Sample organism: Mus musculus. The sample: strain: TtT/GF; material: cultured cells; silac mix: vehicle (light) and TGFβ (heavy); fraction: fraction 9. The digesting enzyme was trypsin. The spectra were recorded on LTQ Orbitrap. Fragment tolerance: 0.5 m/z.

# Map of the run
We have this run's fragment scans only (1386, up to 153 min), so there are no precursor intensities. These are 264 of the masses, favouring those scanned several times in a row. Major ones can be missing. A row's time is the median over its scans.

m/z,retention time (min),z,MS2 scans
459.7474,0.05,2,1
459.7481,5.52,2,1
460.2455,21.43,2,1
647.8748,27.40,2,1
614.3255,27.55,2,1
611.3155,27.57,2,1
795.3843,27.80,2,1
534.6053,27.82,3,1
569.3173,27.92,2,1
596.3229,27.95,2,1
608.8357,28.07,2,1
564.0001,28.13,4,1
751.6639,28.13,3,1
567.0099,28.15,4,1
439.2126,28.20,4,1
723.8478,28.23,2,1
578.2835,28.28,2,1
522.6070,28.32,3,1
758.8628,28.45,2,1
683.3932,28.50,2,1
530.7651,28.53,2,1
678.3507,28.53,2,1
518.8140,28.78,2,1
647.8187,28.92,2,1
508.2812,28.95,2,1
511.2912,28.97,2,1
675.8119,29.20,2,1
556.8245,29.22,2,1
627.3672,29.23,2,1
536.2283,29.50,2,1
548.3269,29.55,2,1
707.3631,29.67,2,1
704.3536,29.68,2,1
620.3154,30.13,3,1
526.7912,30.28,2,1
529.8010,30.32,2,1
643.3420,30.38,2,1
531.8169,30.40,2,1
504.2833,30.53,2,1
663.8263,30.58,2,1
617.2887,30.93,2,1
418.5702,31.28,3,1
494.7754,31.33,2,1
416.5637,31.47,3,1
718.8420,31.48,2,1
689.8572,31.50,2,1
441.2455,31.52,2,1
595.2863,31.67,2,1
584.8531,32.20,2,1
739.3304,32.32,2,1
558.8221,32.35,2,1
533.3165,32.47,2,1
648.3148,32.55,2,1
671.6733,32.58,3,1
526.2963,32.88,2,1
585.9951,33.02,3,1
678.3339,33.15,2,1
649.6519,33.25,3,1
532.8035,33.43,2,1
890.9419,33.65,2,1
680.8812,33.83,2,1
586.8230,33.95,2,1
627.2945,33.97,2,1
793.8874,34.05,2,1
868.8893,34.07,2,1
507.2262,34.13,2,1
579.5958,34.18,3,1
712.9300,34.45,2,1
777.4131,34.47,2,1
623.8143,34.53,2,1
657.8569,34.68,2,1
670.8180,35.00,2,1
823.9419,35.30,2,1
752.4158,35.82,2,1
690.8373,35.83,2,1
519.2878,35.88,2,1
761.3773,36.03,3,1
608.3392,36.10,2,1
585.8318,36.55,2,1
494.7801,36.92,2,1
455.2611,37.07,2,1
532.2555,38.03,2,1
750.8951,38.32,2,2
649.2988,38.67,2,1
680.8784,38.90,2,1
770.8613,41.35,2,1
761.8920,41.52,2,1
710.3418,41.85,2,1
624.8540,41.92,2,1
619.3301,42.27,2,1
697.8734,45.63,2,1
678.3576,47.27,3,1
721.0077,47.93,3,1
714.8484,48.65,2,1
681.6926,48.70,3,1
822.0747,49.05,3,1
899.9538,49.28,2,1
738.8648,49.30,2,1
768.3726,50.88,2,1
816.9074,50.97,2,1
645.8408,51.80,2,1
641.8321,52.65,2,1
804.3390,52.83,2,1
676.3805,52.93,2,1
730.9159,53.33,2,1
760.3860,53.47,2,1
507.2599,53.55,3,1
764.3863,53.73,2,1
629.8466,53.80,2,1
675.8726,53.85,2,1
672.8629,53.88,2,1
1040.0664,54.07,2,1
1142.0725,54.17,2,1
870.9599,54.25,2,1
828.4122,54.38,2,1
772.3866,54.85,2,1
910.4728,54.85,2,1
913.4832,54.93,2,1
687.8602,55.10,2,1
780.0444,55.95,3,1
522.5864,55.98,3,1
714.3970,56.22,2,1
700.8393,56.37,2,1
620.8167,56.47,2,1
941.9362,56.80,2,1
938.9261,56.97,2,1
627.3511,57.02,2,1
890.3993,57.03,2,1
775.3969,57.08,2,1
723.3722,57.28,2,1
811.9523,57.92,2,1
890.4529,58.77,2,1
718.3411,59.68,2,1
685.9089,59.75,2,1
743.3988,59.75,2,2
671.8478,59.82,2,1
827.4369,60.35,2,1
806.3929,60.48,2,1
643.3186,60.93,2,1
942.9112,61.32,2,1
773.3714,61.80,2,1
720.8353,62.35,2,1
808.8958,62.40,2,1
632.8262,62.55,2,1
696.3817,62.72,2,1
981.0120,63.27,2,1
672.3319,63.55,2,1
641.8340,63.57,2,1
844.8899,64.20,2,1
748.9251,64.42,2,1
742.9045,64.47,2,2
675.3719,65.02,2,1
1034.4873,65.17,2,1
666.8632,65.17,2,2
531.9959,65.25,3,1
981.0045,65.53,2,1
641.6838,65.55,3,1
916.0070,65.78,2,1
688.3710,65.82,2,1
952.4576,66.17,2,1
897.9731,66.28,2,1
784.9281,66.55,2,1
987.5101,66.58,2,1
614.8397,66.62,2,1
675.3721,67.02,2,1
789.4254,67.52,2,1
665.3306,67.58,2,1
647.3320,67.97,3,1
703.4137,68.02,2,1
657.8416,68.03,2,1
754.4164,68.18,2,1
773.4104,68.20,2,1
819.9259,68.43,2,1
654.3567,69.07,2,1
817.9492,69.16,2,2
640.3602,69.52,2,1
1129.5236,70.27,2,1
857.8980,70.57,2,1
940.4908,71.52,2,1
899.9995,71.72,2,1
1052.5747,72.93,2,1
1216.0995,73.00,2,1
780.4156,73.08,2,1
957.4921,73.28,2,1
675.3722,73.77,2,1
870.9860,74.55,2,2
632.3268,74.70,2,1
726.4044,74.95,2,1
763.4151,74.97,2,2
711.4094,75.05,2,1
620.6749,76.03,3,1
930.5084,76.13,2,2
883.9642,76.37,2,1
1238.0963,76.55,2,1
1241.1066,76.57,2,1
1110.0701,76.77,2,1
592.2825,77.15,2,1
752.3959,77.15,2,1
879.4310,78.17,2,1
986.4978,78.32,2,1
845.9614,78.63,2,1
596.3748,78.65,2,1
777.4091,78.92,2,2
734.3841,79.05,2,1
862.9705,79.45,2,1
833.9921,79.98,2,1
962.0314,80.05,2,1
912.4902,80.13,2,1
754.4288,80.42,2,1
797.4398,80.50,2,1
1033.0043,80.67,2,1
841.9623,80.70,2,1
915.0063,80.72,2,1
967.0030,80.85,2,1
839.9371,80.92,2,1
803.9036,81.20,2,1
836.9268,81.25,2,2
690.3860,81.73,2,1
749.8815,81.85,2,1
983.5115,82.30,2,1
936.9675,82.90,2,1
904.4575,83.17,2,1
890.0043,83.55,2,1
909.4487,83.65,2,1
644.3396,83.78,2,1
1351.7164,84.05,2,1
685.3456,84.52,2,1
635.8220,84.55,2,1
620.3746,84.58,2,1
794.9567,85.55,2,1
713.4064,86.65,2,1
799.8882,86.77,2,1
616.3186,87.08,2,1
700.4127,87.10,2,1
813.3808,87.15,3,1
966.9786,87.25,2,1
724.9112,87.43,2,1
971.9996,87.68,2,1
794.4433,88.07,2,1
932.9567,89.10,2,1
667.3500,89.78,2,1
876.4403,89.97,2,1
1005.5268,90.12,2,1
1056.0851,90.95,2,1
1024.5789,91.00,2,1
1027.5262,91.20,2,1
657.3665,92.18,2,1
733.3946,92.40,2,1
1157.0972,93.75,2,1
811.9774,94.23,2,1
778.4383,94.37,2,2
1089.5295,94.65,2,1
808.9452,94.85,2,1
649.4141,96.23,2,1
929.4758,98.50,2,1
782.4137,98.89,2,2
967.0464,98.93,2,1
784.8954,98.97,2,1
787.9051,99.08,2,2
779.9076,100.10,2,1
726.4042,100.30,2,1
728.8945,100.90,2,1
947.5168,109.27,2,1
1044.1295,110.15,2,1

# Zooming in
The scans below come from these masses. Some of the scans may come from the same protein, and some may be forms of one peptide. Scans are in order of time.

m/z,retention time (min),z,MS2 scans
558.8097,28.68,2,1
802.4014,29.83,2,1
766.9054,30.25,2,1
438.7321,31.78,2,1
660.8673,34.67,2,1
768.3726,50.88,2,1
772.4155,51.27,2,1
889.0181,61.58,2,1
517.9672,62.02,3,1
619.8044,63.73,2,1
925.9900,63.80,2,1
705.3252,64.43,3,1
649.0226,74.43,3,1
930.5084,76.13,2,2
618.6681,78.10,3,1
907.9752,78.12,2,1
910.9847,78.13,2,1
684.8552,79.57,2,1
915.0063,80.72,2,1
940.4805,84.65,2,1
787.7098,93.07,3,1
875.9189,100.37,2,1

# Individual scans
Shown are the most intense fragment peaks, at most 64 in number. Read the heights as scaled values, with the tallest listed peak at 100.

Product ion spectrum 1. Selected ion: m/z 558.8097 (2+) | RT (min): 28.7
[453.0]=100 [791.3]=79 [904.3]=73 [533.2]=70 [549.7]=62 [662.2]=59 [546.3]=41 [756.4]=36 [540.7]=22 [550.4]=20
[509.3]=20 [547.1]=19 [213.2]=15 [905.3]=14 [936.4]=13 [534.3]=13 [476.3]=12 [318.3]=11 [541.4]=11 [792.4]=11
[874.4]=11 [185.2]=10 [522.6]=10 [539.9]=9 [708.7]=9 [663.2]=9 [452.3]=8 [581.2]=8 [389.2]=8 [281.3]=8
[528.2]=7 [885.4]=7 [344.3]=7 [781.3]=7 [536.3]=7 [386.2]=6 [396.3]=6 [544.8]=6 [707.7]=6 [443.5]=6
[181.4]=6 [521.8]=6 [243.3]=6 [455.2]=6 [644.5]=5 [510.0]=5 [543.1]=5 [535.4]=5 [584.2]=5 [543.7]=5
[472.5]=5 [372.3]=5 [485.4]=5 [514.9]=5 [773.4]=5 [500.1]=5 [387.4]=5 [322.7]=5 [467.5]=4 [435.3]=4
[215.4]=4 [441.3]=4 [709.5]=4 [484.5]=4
Plausible peptides:
  VLLEEGSAHR[+6.0201] - 0.99
Peaks accounted for:
453.0	y(8)^2
791.3	y(7)
904.3	y(8)
533.2	y(5)
549.7	p-H2O^2
662.2	y(6)
509.3	y(9)^2
213.2	b(2)
905.3	y(8) iso1
936.4	b(9)
534.3	y(5) iso1
476.3	y(4)
318.3	y(2)
792.4	y(7) iso1
185.2	a(2)
663.2	y(6) iso1
389.2	y(3)
781.3	b(8)-H2O
396.3	y(7)^2
455.2	b(4)
584.2	b(5)
773.4	y(7)-H2O

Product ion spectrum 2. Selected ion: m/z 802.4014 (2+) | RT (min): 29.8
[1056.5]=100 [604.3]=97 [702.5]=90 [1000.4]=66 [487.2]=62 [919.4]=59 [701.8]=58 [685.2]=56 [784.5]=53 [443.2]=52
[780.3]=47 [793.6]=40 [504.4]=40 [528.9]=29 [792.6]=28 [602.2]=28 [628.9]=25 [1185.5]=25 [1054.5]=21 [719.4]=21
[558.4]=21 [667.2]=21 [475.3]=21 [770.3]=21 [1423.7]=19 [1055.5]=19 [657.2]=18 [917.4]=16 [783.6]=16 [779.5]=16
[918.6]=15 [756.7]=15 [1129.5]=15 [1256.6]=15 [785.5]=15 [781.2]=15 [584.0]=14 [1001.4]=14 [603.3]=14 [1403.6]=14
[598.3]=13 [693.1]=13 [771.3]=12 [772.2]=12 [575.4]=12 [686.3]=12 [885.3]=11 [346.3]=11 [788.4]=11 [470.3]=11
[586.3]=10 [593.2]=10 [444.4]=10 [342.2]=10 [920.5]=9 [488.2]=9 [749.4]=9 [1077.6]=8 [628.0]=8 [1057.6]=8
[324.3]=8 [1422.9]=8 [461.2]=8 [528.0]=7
Plausible peptides:
  TVFAEHISDEC[+57.0215]K[+6.0201]R[+6.0201] - 0.99
Peaks accounted for:
1056.5	y(8)
604.3	y(4)
702.5	y(11)^2
1000.4	b(9)
919.4	y(7)
685.2	b(6)
443.2	b(8)^2
780.3	b(7)-H2O
793.6	p-H2O^2
528.9	y(8)^2
628.9	y(10)^2
1185.5	y(9)
719.4	y(5)
667.2	b(6)-H2O
475.3	y(3)
1423.7	b(12)
1129.5	b(10)
1256.6	y(10)
781.2	b(7)-H2O iso1
1001.4	b(9) iso1
1403.6	y(11)
686.3	b(6) iso1
885.3	b(8)
788.4	y(6)-H2O
586.3	y(4)-H2O
593.2	y(9)^2
920.5	y(7) iso1
1057.6	y(8) iso1

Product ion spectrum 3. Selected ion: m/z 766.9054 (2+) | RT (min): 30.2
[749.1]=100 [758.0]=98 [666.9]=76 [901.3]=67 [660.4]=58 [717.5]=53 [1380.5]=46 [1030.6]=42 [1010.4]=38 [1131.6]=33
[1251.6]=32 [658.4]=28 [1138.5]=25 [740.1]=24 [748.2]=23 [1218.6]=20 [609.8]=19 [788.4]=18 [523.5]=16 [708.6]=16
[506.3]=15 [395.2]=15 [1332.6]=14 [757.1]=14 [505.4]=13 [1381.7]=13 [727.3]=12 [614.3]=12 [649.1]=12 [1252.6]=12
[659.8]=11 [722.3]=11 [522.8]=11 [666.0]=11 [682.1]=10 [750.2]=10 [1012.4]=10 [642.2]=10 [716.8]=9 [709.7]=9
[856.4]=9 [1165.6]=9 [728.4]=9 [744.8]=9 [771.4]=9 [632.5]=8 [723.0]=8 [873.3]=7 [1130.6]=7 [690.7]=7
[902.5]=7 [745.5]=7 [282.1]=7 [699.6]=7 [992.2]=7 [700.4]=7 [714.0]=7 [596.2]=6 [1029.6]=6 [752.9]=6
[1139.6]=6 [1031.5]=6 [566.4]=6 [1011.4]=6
Plausible peptides:
  VTNSTELQHQLEK[+6.0201] - 0.99
Peaks accounted for:
758.0	p-H2O^2
666.9	y(11)^2
901.3	y(7)
660.4	y(5)
717.5	y(12)^2
1380.5	b(12)
1030.6	y(8)
1010.4	b(9)
1131.6	y(9)
1251.6	b(11)
1138.5	b(10)
1218.6	y(10)
609.8	y(10)^2
788.4	y(6)
506.3	y(4)-NH3
395.2	y(3)
1332.6	y(11)
1381.7	b(12) iso1
727.3	b(7)-H2O
614.3	b(6)-H2O
1252.6	b(11) iso1
642.2	y(5)-H2O
856.4	b(8)-NH3
771.4	y(6)-NH3
873.3	b(8)
690.7	b(12)^2
282.1	y(2)
1139.6	b(10) iso1
1031.5	y(8) iso1
566.4	y(9)^2
1011.4	b(9) iso1

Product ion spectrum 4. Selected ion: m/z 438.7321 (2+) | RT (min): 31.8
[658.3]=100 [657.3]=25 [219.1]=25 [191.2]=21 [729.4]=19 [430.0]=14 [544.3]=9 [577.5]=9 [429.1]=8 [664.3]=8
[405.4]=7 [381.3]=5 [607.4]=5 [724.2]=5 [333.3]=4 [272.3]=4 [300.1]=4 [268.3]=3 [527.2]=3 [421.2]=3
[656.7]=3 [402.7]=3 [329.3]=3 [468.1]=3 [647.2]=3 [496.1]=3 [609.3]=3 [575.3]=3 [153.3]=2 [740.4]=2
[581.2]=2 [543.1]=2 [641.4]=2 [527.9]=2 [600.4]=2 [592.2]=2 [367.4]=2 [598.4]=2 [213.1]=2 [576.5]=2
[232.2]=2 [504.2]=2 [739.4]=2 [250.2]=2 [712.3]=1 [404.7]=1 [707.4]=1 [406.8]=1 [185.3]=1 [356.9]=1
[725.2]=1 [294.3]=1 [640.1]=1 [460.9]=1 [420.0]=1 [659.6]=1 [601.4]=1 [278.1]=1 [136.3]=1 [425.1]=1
Plausible peptides:
  FANYIDK[+6.0201] - 0.99
Peaks accounted for:
658.3	y(5)
219.1	b(2)
191.2	a(2)
729.4	y(6)
430.0	p-H2O^2
544.3	y(4)
381.3	y(3)
724.2	b(6)
333.3	b(3)
268.3	y(2)
527.2	y(4)-NH3
496.1	b(4)
609.3	b(5)
641.4	y(5)-NH3
725.2	b(6) iso1

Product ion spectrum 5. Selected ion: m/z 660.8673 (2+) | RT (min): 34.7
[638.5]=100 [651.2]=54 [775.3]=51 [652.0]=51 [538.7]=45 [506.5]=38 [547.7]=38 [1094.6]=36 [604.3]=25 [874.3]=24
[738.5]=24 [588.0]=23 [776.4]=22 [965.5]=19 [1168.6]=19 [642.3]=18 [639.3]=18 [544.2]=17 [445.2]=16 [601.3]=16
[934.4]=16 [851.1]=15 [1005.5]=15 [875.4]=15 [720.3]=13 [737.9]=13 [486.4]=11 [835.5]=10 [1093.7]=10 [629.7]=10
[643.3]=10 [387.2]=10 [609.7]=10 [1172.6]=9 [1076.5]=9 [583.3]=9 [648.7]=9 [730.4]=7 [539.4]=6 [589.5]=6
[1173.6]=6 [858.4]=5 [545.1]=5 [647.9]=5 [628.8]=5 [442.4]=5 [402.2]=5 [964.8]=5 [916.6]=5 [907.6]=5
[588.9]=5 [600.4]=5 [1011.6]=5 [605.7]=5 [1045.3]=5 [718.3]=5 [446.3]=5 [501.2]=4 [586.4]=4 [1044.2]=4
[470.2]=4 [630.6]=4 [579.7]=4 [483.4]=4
Plausible peptides:
  IIENLHDVAYK[+6.0201] - 0.99
Peaks accounted for:
538.7	y(9)-H2O^2
547.7	y(9)^2
1094.6	y(9)
604.3	y(10)^2
738.5	y(6)
965.5	y(8)
1168.6	b(10)
601.3	y(5)
934.4	b(8)
1005.5	b(9)
720.3	b(6) or y(6)-H2O
486.4	y(4)
835.5	b(7)
387.2	y(3)
1076.5	y(9)-H2O
583.3	b(5)
442.4	a(4)
470.2	b(4)
483.4	y(8)^2

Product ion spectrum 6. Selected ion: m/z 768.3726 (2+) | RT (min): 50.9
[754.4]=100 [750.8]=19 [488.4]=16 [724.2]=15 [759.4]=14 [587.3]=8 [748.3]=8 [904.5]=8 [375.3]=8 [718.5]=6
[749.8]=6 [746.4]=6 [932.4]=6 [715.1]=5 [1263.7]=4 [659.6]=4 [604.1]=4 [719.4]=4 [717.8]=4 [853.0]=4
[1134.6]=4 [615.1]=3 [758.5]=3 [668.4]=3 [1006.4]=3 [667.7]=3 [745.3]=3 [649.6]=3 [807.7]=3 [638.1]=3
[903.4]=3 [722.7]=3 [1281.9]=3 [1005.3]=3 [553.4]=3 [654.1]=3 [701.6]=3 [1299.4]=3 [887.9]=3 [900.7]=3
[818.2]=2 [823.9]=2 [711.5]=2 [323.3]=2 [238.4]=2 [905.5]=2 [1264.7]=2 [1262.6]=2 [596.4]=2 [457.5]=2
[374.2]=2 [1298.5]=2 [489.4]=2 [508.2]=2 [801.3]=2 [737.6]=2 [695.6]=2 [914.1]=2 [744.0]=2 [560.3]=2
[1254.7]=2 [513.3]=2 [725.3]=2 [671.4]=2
Plausible peptides:
  NSAEETWMVIHGR[+6.0201] - 0.99
Peaks accounted for:
488.4	y(4)
759.4	p-H2O^2
587.3	y(5)
904.5	y(7)
375.3	y(3)
718.5	y(6)
932.4	b(8)-NH3
1263.7	y(10)
1134.6	y(9)
711.5	y(12)^2
905.5	y(7) iso1
1264.7	y(10) iso1
374.2	a(4)
1298.5	b(11)
489.4	y(4) iso1
801.3	b(7)-NH3
513.3	b(5)-H2O

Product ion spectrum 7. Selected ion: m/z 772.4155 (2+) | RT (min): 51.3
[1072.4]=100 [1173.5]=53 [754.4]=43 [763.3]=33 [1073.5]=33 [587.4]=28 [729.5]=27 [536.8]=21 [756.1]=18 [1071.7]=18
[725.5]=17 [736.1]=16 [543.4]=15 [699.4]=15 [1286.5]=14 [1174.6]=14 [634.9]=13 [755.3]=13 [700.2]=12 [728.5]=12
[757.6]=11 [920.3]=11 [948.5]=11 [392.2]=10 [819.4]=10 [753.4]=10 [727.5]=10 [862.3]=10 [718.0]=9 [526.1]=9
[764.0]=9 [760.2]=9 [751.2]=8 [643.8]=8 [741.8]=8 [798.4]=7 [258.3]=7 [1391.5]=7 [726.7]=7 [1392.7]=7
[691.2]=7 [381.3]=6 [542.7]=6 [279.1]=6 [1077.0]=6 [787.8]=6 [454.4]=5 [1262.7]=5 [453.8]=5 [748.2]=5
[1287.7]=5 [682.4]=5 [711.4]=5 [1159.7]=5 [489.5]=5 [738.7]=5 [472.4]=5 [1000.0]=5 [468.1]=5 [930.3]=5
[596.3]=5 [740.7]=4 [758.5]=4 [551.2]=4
Plausible peptides:
  SGIITPIHEQWEK[+6.0201] - 0.99
Peaks accounted for:
1072.4	y(8)
1173.5	y(9)
763.3	p-H2O^2
1073.5	y(8) iso1
587.4	y(9)^2
536.8	y(8)^2
725.5	y(5)
1286.5	y(10)
1174.6	y(9) iso1
634.9	y(10)-H2O^2
948.5	b(9)
819.4	b(8)
862.3	y(6)
643.8	y(10)^2
258.3	b(3)
1391.5	b(12)
1392.7	b(12) iso1
1262.7	b(11)
1287.7	y(10) iso1
682.4	b(7)
472.4	b(5)
468.1	y(3)
596.3	y(4)
551.2	b(6)-H2O

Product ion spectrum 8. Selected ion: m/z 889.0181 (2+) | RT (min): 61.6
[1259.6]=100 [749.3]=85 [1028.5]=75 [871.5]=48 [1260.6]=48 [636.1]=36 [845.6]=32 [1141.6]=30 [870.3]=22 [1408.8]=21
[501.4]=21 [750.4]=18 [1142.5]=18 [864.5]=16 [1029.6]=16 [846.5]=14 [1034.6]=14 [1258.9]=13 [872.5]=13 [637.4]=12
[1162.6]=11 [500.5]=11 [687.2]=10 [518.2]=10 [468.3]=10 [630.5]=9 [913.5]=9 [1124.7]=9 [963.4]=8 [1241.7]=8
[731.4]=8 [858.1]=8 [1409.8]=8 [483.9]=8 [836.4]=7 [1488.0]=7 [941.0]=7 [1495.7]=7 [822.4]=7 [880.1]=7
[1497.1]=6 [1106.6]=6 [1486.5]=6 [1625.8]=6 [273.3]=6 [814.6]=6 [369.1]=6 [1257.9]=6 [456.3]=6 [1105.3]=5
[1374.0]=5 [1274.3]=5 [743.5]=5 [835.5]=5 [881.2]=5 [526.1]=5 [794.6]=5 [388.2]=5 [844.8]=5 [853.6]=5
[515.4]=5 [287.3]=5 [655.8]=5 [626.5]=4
Plausible peptides:
  K[+6.0201]GVNLPGAAVDLPAVSEK[+6.0201] - 0.99
Peaks accounted for:
1259.6	y(13)
749.3	y(7)
1028.5	b(11)
1260.6	y(13) iso1
636.1	y(6)
1141.6	b(12)
1408.8	b(15)
501.4	b(5)-NH3
750.4	y(7) iso1
1142.5	b(12) iso1
864.5	y(8)
1029.6	b(11) iso1
1034.6	y(10)
1162.6	y(12)
500.5	b(5)-H2O
687.2	y(14)^2
518.2	b(5)
468.3	y(4)
630.5	y(13)^2
913.5	b(10)
1124.7	b(12)-NH3
963.4	y(9)
1241.7	y(13)-H2O
731.4	y(7)-H2O
1409.8	b(15) iso1
1495.7	b(16)
880.1	p-H2O^2
1625.8	y(17)-NH3
273.3	b(3)-H2O
814.6	b(9)
369.1	y(3)
743.5	b(8)
388.2	b(4)-NH3

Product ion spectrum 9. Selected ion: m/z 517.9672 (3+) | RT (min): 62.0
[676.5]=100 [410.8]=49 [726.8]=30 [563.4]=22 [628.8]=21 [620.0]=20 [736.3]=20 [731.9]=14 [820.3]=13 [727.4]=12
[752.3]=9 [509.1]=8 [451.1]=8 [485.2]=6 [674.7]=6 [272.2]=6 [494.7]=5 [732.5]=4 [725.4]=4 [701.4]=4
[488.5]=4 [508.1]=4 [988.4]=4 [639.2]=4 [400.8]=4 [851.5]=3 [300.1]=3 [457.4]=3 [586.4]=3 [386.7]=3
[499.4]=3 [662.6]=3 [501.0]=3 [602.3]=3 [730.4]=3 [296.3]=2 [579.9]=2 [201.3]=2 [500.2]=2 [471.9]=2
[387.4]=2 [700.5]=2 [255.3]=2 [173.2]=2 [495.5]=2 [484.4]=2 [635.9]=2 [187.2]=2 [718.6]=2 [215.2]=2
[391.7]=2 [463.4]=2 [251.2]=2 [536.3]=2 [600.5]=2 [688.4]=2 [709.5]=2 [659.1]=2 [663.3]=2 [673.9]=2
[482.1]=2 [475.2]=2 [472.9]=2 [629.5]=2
Plausible peptides:
  VTLLHHVLEEVEK[+6.0201] - 0.99
Peaks accounted for:
676.5	y(11)^2
726.8	y(12)^2
563.4	y(9)^2
620.0	y(10)^2
752.3	y(6)
494.7	y(8)^2
701.4	b(6)
988.4	y(8)
639.2	y(5)
400.8	b(7)^2
851.5	y(7)
457.4	b(8)^2
586.4	b(10)^2
700.5	b(12)^2
635.9	b(11)^2

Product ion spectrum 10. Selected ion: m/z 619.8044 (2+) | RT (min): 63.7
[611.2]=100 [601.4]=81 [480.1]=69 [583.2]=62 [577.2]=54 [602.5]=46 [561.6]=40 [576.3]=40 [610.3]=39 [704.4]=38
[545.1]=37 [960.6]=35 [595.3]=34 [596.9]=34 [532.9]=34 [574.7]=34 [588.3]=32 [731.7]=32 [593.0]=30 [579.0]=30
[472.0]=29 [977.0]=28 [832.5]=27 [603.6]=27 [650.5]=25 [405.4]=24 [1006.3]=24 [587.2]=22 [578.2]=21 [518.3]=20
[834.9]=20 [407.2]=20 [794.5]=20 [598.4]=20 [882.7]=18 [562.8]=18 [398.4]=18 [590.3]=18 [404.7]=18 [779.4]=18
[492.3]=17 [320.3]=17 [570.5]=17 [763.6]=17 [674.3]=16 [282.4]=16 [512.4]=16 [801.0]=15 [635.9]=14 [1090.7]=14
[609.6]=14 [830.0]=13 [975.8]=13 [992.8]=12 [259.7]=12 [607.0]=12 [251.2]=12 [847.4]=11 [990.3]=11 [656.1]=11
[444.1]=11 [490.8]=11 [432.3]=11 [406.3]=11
Plausible peptides: unknown

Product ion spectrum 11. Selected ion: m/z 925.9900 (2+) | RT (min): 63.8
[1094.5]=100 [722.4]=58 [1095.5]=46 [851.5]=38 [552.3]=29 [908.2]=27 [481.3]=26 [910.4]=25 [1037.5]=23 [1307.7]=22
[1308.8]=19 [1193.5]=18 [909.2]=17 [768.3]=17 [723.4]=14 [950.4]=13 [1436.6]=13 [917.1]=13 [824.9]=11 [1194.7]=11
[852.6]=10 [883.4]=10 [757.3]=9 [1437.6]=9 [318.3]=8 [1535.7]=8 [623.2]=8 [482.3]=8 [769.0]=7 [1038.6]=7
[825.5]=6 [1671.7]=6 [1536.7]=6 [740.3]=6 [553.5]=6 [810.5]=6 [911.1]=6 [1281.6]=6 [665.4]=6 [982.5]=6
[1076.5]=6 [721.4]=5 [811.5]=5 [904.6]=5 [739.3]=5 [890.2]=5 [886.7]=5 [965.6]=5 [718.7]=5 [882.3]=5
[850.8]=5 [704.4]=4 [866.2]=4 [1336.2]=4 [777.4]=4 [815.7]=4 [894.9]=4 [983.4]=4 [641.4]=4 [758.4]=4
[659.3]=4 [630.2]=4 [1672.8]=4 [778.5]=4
Plausible peptides:
  TTIVENVGSVEGLAYHR[+6.0201] - 0.99
Peaks accounted for:
1094.5	y(10)
722.4	y(6)
1095.5	y(10) iso1
851.5	y(7)
552.3	y(4)
481.3	y(3)
1037.5	y(9)
1307.7	y(12)
1308.8	y(12) iso1
1193.5	y(11)
768.3	y(14)^2
723.4	y(6) iso1
950.4	y(8)
1436.6	y(13)
917.1	p-H2O^2
824.9	y(15)^2
1194.7	y(11) iso1
852.6	y(7) iso1
883.4	b(9)-H2O
757.3	b(7)
1437.6	y(13) iso1
318.3	y(2)
1535.7	y(14)
482.3	y(3) iso1
1038.6	y(9) iso1
1536.7	y(14) iso1
740.3	b(7)-NH3
553.5	y(4) iso1
1281.6	b(13)-H2O
665.4	y(5)
982.5	b(10)-H2O
1076.5	y(10)-H2O
739.3	b(7)-H2O
704.4	y(6)-H2O
641.4	b(6)-NH3
758.4	b(7) iso1
630.2	a(6)

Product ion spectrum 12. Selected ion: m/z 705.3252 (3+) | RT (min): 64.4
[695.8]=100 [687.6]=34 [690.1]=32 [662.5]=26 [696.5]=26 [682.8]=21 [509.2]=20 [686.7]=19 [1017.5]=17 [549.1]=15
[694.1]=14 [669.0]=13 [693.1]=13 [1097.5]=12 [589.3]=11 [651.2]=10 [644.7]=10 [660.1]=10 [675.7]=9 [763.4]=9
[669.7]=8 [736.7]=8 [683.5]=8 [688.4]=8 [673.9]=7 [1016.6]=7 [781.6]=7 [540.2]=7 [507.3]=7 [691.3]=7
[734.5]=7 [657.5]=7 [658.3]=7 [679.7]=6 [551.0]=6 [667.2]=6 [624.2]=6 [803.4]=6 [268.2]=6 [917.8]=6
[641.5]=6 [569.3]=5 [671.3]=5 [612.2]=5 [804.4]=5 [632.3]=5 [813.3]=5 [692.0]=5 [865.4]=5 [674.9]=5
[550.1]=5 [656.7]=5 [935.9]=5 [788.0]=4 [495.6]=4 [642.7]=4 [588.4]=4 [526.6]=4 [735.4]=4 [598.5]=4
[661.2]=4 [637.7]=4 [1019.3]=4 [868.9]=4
Plausible peptides:
  GWGPHC[+57.0215]EIC[+57.0215]PFEGTVAYK[+6.0201] - 0.55
  something unlisted - 0.45
Peaks accounted for:
662.5	b(11)-H2O^2
509.2	y(9)^2
686.7	y(17)^3
1017.5	y(9)
549.1	b(9)^2
1097.5	b(9)
671.3	b(11)^2

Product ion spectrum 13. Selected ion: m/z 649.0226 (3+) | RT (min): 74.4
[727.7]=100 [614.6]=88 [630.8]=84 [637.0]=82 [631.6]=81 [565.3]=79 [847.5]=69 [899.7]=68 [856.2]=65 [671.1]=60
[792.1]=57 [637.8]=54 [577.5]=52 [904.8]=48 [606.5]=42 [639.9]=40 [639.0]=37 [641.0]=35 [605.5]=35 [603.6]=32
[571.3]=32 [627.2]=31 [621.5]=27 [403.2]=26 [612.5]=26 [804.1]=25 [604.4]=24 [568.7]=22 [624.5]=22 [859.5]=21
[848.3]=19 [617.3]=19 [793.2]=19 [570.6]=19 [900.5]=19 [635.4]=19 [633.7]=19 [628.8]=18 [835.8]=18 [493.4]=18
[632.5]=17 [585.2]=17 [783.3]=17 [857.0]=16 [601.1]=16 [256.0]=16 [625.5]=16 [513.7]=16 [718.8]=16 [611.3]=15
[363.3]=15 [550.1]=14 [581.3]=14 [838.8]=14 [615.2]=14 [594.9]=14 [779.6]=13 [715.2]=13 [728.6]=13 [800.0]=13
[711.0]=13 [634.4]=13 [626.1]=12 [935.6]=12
Plausible peptides:
  FSQELLSNGELNHLPLK[+6.0201] - 0.99
Peaks accounted for:
727.7	y(13)^2 or y(6)
614.6	y(11)^2
899.7	y(16)^2
856.2	y(15)^2
671.1	y(12)^2
792.1	y(14)^2 or b(14)^2
605.5	b(5) or y(11)-H2O^2
571.3	y(10)^2 or y(15)^3
513.7	y(9)^2
363.3	y(3)

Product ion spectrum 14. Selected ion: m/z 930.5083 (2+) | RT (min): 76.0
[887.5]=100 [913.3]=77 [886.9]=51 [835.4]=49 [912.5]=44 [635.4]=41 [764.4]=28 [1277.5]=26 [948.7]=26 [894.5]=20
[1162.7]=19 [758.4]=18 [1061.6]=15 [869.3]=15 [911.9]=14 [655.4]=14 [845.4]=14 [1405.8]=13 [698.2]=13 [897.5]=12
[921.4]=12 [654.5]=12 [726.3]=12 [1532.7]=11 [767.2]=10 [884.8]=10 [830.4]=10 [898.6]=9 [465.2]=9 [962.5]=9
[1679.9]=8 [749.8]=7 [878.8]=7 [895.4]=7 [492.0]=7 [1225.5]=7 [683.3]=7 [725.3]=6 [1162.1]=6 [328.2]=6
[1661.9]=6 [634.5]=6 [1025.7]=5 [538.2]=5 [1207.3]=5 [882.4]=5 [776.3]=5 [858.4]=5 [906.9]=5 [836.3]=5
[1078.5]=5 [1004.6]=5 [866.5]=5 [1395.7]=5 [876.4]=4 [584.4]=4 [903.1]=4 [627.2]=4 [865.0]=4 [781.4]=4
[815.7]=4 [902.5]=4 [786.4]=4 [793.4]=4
Plausible peptides:
  IGGVQQDTILAEGLHFR[+6.0201] - 0.99
Peaks accounted for:
835.4	y(7)
912.5	b(9)
635.4	y(5)
764.4	y(6)
1277.5	y(11)
948.7	y(8)
894.5	b(9)-H2O
1162.7	y(10)
1061.6	y(9)
845.4	y(15)^2
1405.8	y(12)
698.2	b(7)
921.4	p-H2O^2
1532.7	b(15)
767.2	b(15)^2 or y(13)^2
465.2	y(3)
1679.9	b(16)
1225.5	b(12)
328.2	y(2)
1661.9	b(16)-H2O
1025.7	b(10)
836.3	y(7) iso1
1078.5	b(11)-H2O
1395.7	b(14)
865.0	y(16)-H2O^2
781.4	b(8)-H2O

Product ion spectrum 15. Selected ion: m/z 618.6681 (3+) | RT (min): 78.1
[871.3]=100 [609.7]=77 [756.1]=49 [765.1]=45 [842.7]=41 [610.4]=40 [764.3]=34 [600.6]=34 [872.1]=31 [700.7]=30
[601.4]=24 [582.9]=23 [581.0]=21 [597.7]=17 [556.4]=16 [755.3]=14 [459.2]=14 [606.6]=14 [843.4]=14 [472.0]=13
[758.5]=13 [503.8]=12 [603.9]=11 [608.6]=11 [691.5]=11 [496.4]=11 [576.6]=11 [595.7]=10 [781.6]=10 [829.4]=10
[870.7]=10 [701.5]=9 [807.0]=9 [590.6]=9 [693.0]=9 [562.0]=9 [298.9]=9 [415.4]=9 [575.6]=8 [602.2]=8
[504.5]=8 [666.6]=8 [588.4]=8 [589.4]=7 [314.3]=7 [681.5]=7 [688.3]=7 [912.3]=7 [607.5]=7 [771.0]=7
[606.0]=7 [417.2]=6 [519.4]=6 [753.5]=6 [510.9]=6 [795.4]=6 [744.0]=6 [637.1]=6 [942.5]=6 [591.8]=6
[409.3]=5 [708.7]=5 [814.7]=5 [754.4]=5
Against scan 14, this peptide measures about 6.02 Da lighter. Recurring here: that scan's b(9). Shifted by that mass, divided by the ion's charge: that scan's y(3) to 459.2, y(7) to 829.4, y(8) to 942.5, y(15)^2 to 842.7.
Plausible peptides:
  IGGVQQDTILAEGLHFR - 0.99
Peaks accounted for:
871.3	y(16)^2
842.7	y(15)^2
764.3	y(13)^2
700.7	y(12)^2
581.0	y(16)^3
459.2	y(3)
472.0	y(8)^2
758.5	y(6) or b(15)-NH3^2
829.4	y(7)
415.4	y(7)^2
912.3	b(9)
942.5	y(8)

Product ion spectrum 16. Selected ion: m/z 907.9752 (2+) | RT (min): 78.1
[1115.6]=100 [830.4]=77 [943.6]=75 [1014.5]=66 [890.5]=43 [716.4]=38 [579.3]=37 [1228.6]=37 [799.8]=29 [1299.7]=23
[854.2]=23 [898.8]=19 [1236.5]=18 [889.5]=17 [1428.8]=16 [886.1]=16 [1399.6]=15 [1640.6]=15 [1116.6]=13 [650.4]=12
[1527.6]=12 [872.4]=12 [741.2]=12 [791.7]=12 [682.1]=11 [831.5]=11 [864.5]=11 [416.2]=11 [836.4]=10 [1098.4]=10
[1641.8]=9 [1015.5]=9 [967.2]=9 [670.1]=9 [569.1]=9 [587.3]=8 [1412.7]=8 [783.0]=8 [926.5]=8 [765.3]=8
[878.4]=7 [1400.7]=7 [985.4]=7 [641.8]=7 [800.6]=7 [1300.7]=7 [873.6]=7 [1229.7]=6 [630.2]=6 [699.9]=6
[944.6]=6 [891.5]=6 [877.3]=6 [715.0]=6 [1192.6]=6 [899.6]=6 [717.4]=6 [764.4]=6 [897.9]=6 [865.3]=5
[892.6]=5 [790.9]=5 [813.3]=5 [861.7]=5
Plausible peptides:
  TDAVEALTALNHYQIR - 0.99
Peaks accounted for:
1115.6	y(9)
830.4	y(6)
943.6	y(7)
1014.5	y(8)
716.4	y(5)
579.3	y(4)
1228.6	y(10)
799.8	y(14)^2
1299.7	y(11)
898.8	p-H2O^2
1236.5	b(12)
1428.8	y(12)
1399.6	b(13)
1116.6	y(9) iso1
650.4	y(11)^2
1527.6	b(14) or y(13)
872.4	b(9)
831.5	y(6) iso1
416.2	y(3)
1098.4	y(9)-NH3
1015.5	y(8) iso1
587.3	b(6)
926.5	y(7)-NH3
1400.7	b(13) iso1
985.4	b(10)
1300.7	y(11) iso1
1229.7	y(10) iso1
944.6	y(7) iso1
715.0	y(12)^2
717.4	y(5) iso1
790.9	y(14)-H2O^2
813.3	y(6)-NH3

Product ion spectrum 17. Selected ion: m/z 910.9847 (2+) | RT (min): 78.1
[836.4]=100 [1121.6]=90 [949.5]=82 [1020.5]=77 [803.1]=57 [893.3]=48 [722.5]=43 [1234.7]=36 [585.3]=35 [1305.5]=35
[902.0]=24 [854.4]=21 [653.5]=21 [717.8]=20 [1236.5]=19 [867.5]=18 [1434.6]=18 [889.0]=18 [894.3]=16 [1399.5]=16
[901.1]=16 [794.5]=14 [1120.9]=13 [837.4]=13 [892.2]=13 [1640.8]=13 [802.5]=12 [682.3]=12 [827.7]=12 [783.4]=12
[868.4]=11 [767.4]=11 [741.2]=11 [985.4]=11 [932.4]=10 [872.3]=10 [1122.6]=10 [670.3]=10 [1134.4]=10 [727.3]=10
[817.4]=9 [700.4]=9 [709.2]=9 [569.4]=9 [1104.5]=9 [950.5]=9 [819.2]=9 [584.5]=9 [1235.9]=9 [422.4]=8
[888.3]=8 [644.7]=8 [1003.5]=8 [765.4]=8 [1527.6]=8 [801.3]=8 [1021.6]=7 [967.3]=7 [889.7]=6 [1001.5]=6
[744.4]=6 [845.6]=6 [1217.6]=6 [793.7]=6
Against scan 16, this peptide measures about 6.02 Da heavier. Recurring here: that scan's b(9), b(10), b(12) and b(13). Shifted by that mass: that scan's y(4) to 585.3, y(5) to 722.5, y(6) to 836.4, y(7) to 949.5, y(8) to 1020.5.
Plausible peptides:
  TDAVEALTALNHYQIR[+6.0201] - 0.99
Peaks accounted for:
836.4	y(6)
1121.6	y(9)
949.5	y(7)
1020.5	y(8)
803.1	y(14)^2
722.5	y(5)
1234.7	y(10)
585.3	y(4)
1305.5	y(11)
902.0	p-H2O^2
854.4	b(9)-H2O
653.5	y(11)^2
717.8	y(12)^2
1236.5	b(12)
1434.6	y(12)
1399.5	b(13)
837.4	y(6) iso1
1640.8	b(15)
682.3	b(7)-H2O
783.4	b(8)-H2O
767.4	y(13)^2
985.4	b(10)
932.4	y(7)-NH3
872.3	b(9)
1122.6	y(9) iso1
700.4	b(7) or b(13)^2
950.5	y(7) iso1
1235.9	y(10) iso1
1003.5	y(8)-NH3
1527.6	b(14)
801.3	b(8)
1021.6	y(8) iso1
1217.6	y(10)-NH3

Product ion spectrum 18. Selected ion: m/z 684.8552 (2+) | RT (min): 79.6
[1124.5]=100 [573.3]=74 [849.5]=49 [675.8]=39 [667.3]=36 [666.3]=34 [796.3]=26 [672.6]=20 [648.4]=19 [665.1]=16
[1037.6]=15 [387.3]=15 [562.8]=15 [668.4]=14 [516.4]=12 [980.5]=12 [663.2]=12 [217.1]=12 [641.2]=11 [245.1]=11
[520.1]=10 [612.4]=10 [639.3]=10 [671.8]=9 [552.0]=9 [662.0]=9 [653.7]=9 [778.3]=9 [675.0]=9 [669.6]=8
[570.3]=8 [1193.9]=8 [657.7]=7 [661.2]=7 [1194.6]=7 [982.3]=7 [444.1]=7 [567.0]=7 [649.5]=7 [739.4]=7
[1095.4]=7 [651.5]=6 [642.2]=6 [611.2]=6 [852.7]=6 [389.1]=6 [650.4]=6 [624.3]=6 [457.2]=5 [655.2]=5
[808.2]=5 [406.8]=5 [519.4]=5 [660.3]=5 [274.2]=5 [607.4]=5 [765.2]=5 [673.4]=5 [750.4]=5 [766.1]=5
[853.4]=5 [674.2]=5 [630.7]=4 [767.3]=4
Plausible peptides:
  MISGMYLGEIVR - 0.90
Peaks accounted for:
1124.5	y(10)
573.3	y(5)
849.5	y(7)
675.8	p-H2O^2
796.3	b(7)
1037.6	y(9)
387.3	y(3)
562.8	y(10)^2
516.4	y(4)
980.5	y(8)
217.1	a(2)
245.1	b(2)
520.1	b(5)
778.3	b(7)-H2O
1194.6	b(11)
982.3	b(9)
1095.4	b(10)
389.1	b(4)
519.4	y(9)^2
274.2	y(2)
853.4	b(8)

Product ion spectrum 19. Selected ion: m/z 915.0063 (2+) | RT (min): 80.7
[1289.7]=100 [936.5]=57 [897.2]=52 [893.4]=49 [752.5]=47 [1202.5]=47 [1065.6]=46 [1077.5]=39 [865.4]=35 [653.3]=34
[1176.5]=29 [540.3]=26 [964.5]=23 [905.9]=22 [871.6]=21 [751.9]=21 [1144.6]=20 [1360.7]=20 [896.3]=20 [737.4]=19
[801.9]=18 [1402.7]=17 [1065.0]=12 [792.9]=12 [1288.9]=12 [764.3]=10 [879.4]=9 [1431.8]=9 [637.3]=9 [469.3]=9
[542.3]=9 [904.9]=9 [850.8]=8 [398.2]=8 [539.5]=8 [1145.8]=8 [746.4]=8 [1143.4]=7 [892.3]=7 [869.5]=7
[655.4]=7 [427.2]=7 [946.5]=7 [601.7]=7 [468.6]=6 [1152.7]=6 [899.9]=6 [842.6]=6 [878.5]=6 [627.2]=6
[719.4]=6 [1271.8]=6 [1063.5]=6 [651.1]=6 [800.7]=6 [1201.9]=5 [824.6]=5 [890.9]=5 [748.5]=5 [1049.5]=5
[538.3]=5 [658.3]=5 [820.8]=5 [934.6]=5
Plausible peptides:
  LIEALSHEAIVLAAC[+57.0215]GR[+6.0201] - 0.99
Peaks accounted for:
1289.7	y(12) or b(12)
936.5	y(9)
893.4	b(8)
752.5	y(7)
1202.5	y(11)
1065.6	y(10)
1077.5	b(10)
865.4	y(8)
653.3	y(6)
1176.5	b(11)
540.3	b(5) or y(5)
964.5	b(9)
905.9	p-H2O^2
1360.7	b(13)
737.4	y(14)^2
801.9	y(15)^2
1402.7	y(13)
792.9	y(15)-H2O^2
764.3	b(7)
1431.8	b(14)
398.2	y(3)
746.4	b(7)-H2O
427.2	b(4)
946.5	b(9)-H2O
601.7	y(11)^2
627.2	b(6)
1049.5	a(10)

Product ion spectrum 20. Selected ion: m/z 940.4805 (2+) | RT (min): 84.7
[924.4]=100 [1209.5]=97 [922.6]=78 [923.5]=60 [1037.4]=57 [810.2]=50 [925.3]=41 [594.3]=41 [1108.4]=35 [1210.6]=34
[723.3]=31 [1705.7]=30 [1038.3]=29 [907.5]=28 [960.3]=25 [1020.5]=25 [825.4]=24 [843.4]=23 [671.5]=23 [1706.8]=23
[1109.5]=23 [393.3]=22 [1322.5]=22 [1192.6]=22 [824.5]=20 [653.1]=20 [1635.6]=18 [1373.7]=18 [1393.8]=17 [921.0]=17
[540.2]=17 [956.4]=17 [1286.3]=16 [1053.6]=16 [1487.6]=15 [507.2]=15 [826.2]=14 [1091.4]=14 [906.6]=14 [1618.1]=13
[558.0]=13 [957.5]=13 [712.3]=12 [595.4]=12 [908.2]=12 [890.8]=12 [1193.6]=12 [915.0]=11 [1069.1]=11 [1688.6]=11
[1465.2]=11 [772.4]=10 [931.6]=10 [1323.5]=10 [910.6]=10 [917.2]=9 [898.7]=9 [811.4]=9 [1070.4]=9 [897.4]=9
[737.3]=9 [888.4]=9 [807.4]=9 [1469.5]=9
Plausible peptides:
  SQVEILASQLTGLM[+15.9949]DMK - 0.85
  SQVEILASQLTGLMDM[+15.9949]K - 0.10
Peaks accounted for (first sequence):
924.4	y(8)
1209.5	b(12)-H2O
925.3	y(8) iso1
1210.6	y(11)
723.3	b(7)-H2O
907.5	y(8)-NH3
393.3	y(3)
1192.6	y(11)-H2O
653.1	y(5)
540.2	y(4) or b(5)-NH3
956.4	b(9)
1487.6	b(14)
957.5	b(9) iso1
1193.6	y(11)-H2O iso1
931.6	p-H2O^2

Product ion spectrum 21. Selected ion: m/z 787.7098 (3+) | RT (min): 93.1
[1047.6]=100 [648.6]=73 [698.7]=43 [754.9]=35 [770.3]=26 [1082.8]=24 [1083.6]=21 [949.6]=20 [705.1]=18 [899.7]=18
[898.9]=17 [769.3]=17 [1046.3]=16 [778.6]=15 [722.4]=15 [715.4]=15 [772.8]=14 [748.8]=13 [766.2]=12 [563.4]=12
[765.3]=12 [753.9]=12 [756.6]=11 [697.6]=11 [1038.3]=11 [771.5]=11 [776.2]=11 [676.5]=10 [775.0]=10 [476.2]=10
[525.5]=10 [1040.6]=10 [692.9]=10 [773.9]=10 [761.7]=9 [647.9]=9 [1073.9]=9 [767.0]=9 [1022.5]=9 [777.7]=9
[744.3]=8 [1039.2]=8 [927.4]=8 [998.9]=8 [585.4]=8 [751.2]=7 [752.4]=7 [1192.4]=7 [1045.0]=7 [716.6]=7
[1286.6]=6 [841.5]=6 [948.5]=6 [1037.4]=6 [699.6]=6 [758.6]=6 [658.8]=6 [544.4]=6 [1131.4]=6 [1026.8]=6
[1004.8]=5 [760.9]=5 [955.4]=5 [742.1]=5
Plausible peptides:
  VPAPVTMDSFFFGC[+57.0215]ELSGHTR[+6.0201] - 0.99
Peaks accounted for:
1047.6	y(18)^2
698.7	b(13)^2 or y(18)^3
754.9	y(20)^3
949.6	y(16)^2
898.9	y(15)^2
563.4	y(5)
776.2	y(13)^2
676.5	y(6)
476.2	y(4)
1040.6	b(19)^2
1022.5	y(9)
998.9	y(17)^2
585.4	y(10)^2
1192.4	b(11)
948.5	y(8)-NH3
658.8	y(11)^2
1131.4	y(20)^2

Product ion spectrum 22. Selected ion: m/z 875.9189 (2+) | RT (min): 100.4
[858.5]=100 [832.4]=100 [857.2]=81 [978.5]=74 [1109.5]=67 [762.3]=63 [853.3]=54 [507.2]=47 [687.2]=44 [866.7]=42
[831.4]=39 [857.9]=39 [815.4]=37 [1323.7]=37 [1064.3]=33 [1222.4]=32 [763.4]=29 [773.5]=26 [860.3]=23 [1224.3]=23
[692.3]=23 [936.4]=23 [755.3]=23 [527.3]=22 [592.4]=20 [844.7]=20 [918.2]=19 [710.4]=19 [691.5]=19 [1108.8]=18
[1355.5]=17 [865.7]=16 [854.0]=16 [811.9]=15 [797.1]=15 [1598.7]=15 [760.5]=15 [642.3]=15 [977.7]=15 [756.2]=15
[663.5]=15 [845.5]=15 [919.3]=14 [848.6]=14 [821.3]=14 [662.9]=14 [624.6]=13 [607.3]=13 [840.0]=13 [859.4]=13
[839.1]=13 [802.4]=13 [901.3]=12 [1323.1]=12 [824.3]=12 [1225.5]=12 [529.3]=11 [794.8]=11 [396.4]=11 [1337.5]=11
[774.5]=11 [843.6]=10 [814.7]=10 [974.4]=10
Plausible peptides:
  SNILTLMYQC[+57.0215]MQDK[+6.0201] - 0.99
Peaks accounted for:
832.4	y(13)^2
978.5	y(7)
1109.5	y(8)
687.2	y(5)
866.7	p-H2O^2
815.4	y(6)
1323.7	y(10)
1222.4	y(9)
773.5	b(7)
936.4	b(8)
755.3	b(7)-H2O
527.3	y(4)
1355.5	b(11)
1598.7	b(13)
642.3	b(6)
624.6	b(6)-H2O
529.3	b(5)
396.4	y(3)
774.5	b(7) iso1

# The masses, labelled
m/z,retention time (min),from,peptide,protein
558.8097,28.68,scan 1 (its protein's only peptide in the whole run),VLLEEGSAHR[+6.0201],Ubl4a (rests on one peptide)
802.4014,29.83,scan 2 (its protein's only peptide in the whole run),TVFAEHISDEC[+57.0215]K[+6.0201]R[+6.0201],Rpl3 (rests on one peptide)
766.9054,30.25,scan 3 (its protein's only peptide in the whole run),VTNSTELQHQLEK[+6.0201],Eea1 (rests on one peptide)
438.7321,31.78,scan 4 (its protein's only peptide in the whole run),FANYIDK[+6.0201],Vim (rests on one peptide)
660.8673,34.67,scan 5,IIENLHDVAYK[+6.0201],Uqcrc2
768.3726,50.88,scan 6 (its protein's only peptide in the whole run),NSAEETWMVIHGR[+6.0201],Cyb5b (rests on one peptide)
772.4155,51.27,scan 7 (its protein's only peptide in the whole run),SGIITPIHEQWEK[+6.0201],Psmf1 (rests on one peptide)
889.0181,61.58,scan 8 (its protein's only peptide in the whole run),K[+6.0201]GVNLPGAAVDLPAVSEK[+6.0201],Pkm (rests on one peptide)
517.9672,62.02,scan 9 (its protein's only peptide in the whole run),VTLLHHVLEEVEK[+6.0201],Inf2 (rests on one peptide)
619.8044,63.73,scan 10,unknown,-
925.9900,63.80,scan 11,TTIVENVGSVEGLAYHR[+6.0201],Lrp1
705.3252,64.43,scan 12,GWGPHC[+57.0215]EIC[+57.0215]PFEGTVAYK[+6.0201] (uncertain),"Fbn1, if the peptide is right"
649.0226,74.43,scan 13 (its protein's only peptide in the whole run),FSQELLSNGELNHLPLK[+6.0201],Ubtf (rests on one peptide)
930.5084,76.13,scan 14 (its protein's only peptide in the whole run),IGGVQQDTILAEGLHFR[+6.0201],Phb2 (rests on one peptide)
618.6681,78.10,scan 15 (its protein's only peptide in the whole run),IGGVQQDTILAEGLHFR,Phb2 (rests on one peptide)
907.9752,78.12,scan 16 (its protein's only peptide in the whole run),TDAVEALTALNHYQIR,Hnrnpll (rests on one peptide)
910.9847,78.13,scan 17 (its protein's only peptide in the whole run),TDAVEALTALNHYQIR[+6.0201],Hnrnpll (rests on one peptide)
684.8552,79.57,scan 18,MISGMYLGEIVR,-
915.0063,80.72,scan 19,LIEALSHEAIVLAAC[+57.0215]GR[+6.0201],Rcc2
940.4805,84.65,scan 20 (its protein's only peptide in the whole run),SQVEILASQLTGLM[+15.9949]DMK (site uncertain),Sorl1 (rests on one peptide)
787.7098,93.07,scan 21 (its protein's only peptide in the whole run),VPAPVTMDSFFFGC[+57.0215]ELSGHTR[+6.0201],Npm3 (rests on one peptide)
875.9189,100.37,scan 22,SNILTLMYQC[+57.0215]MQDK[+6.0201],Tnpo1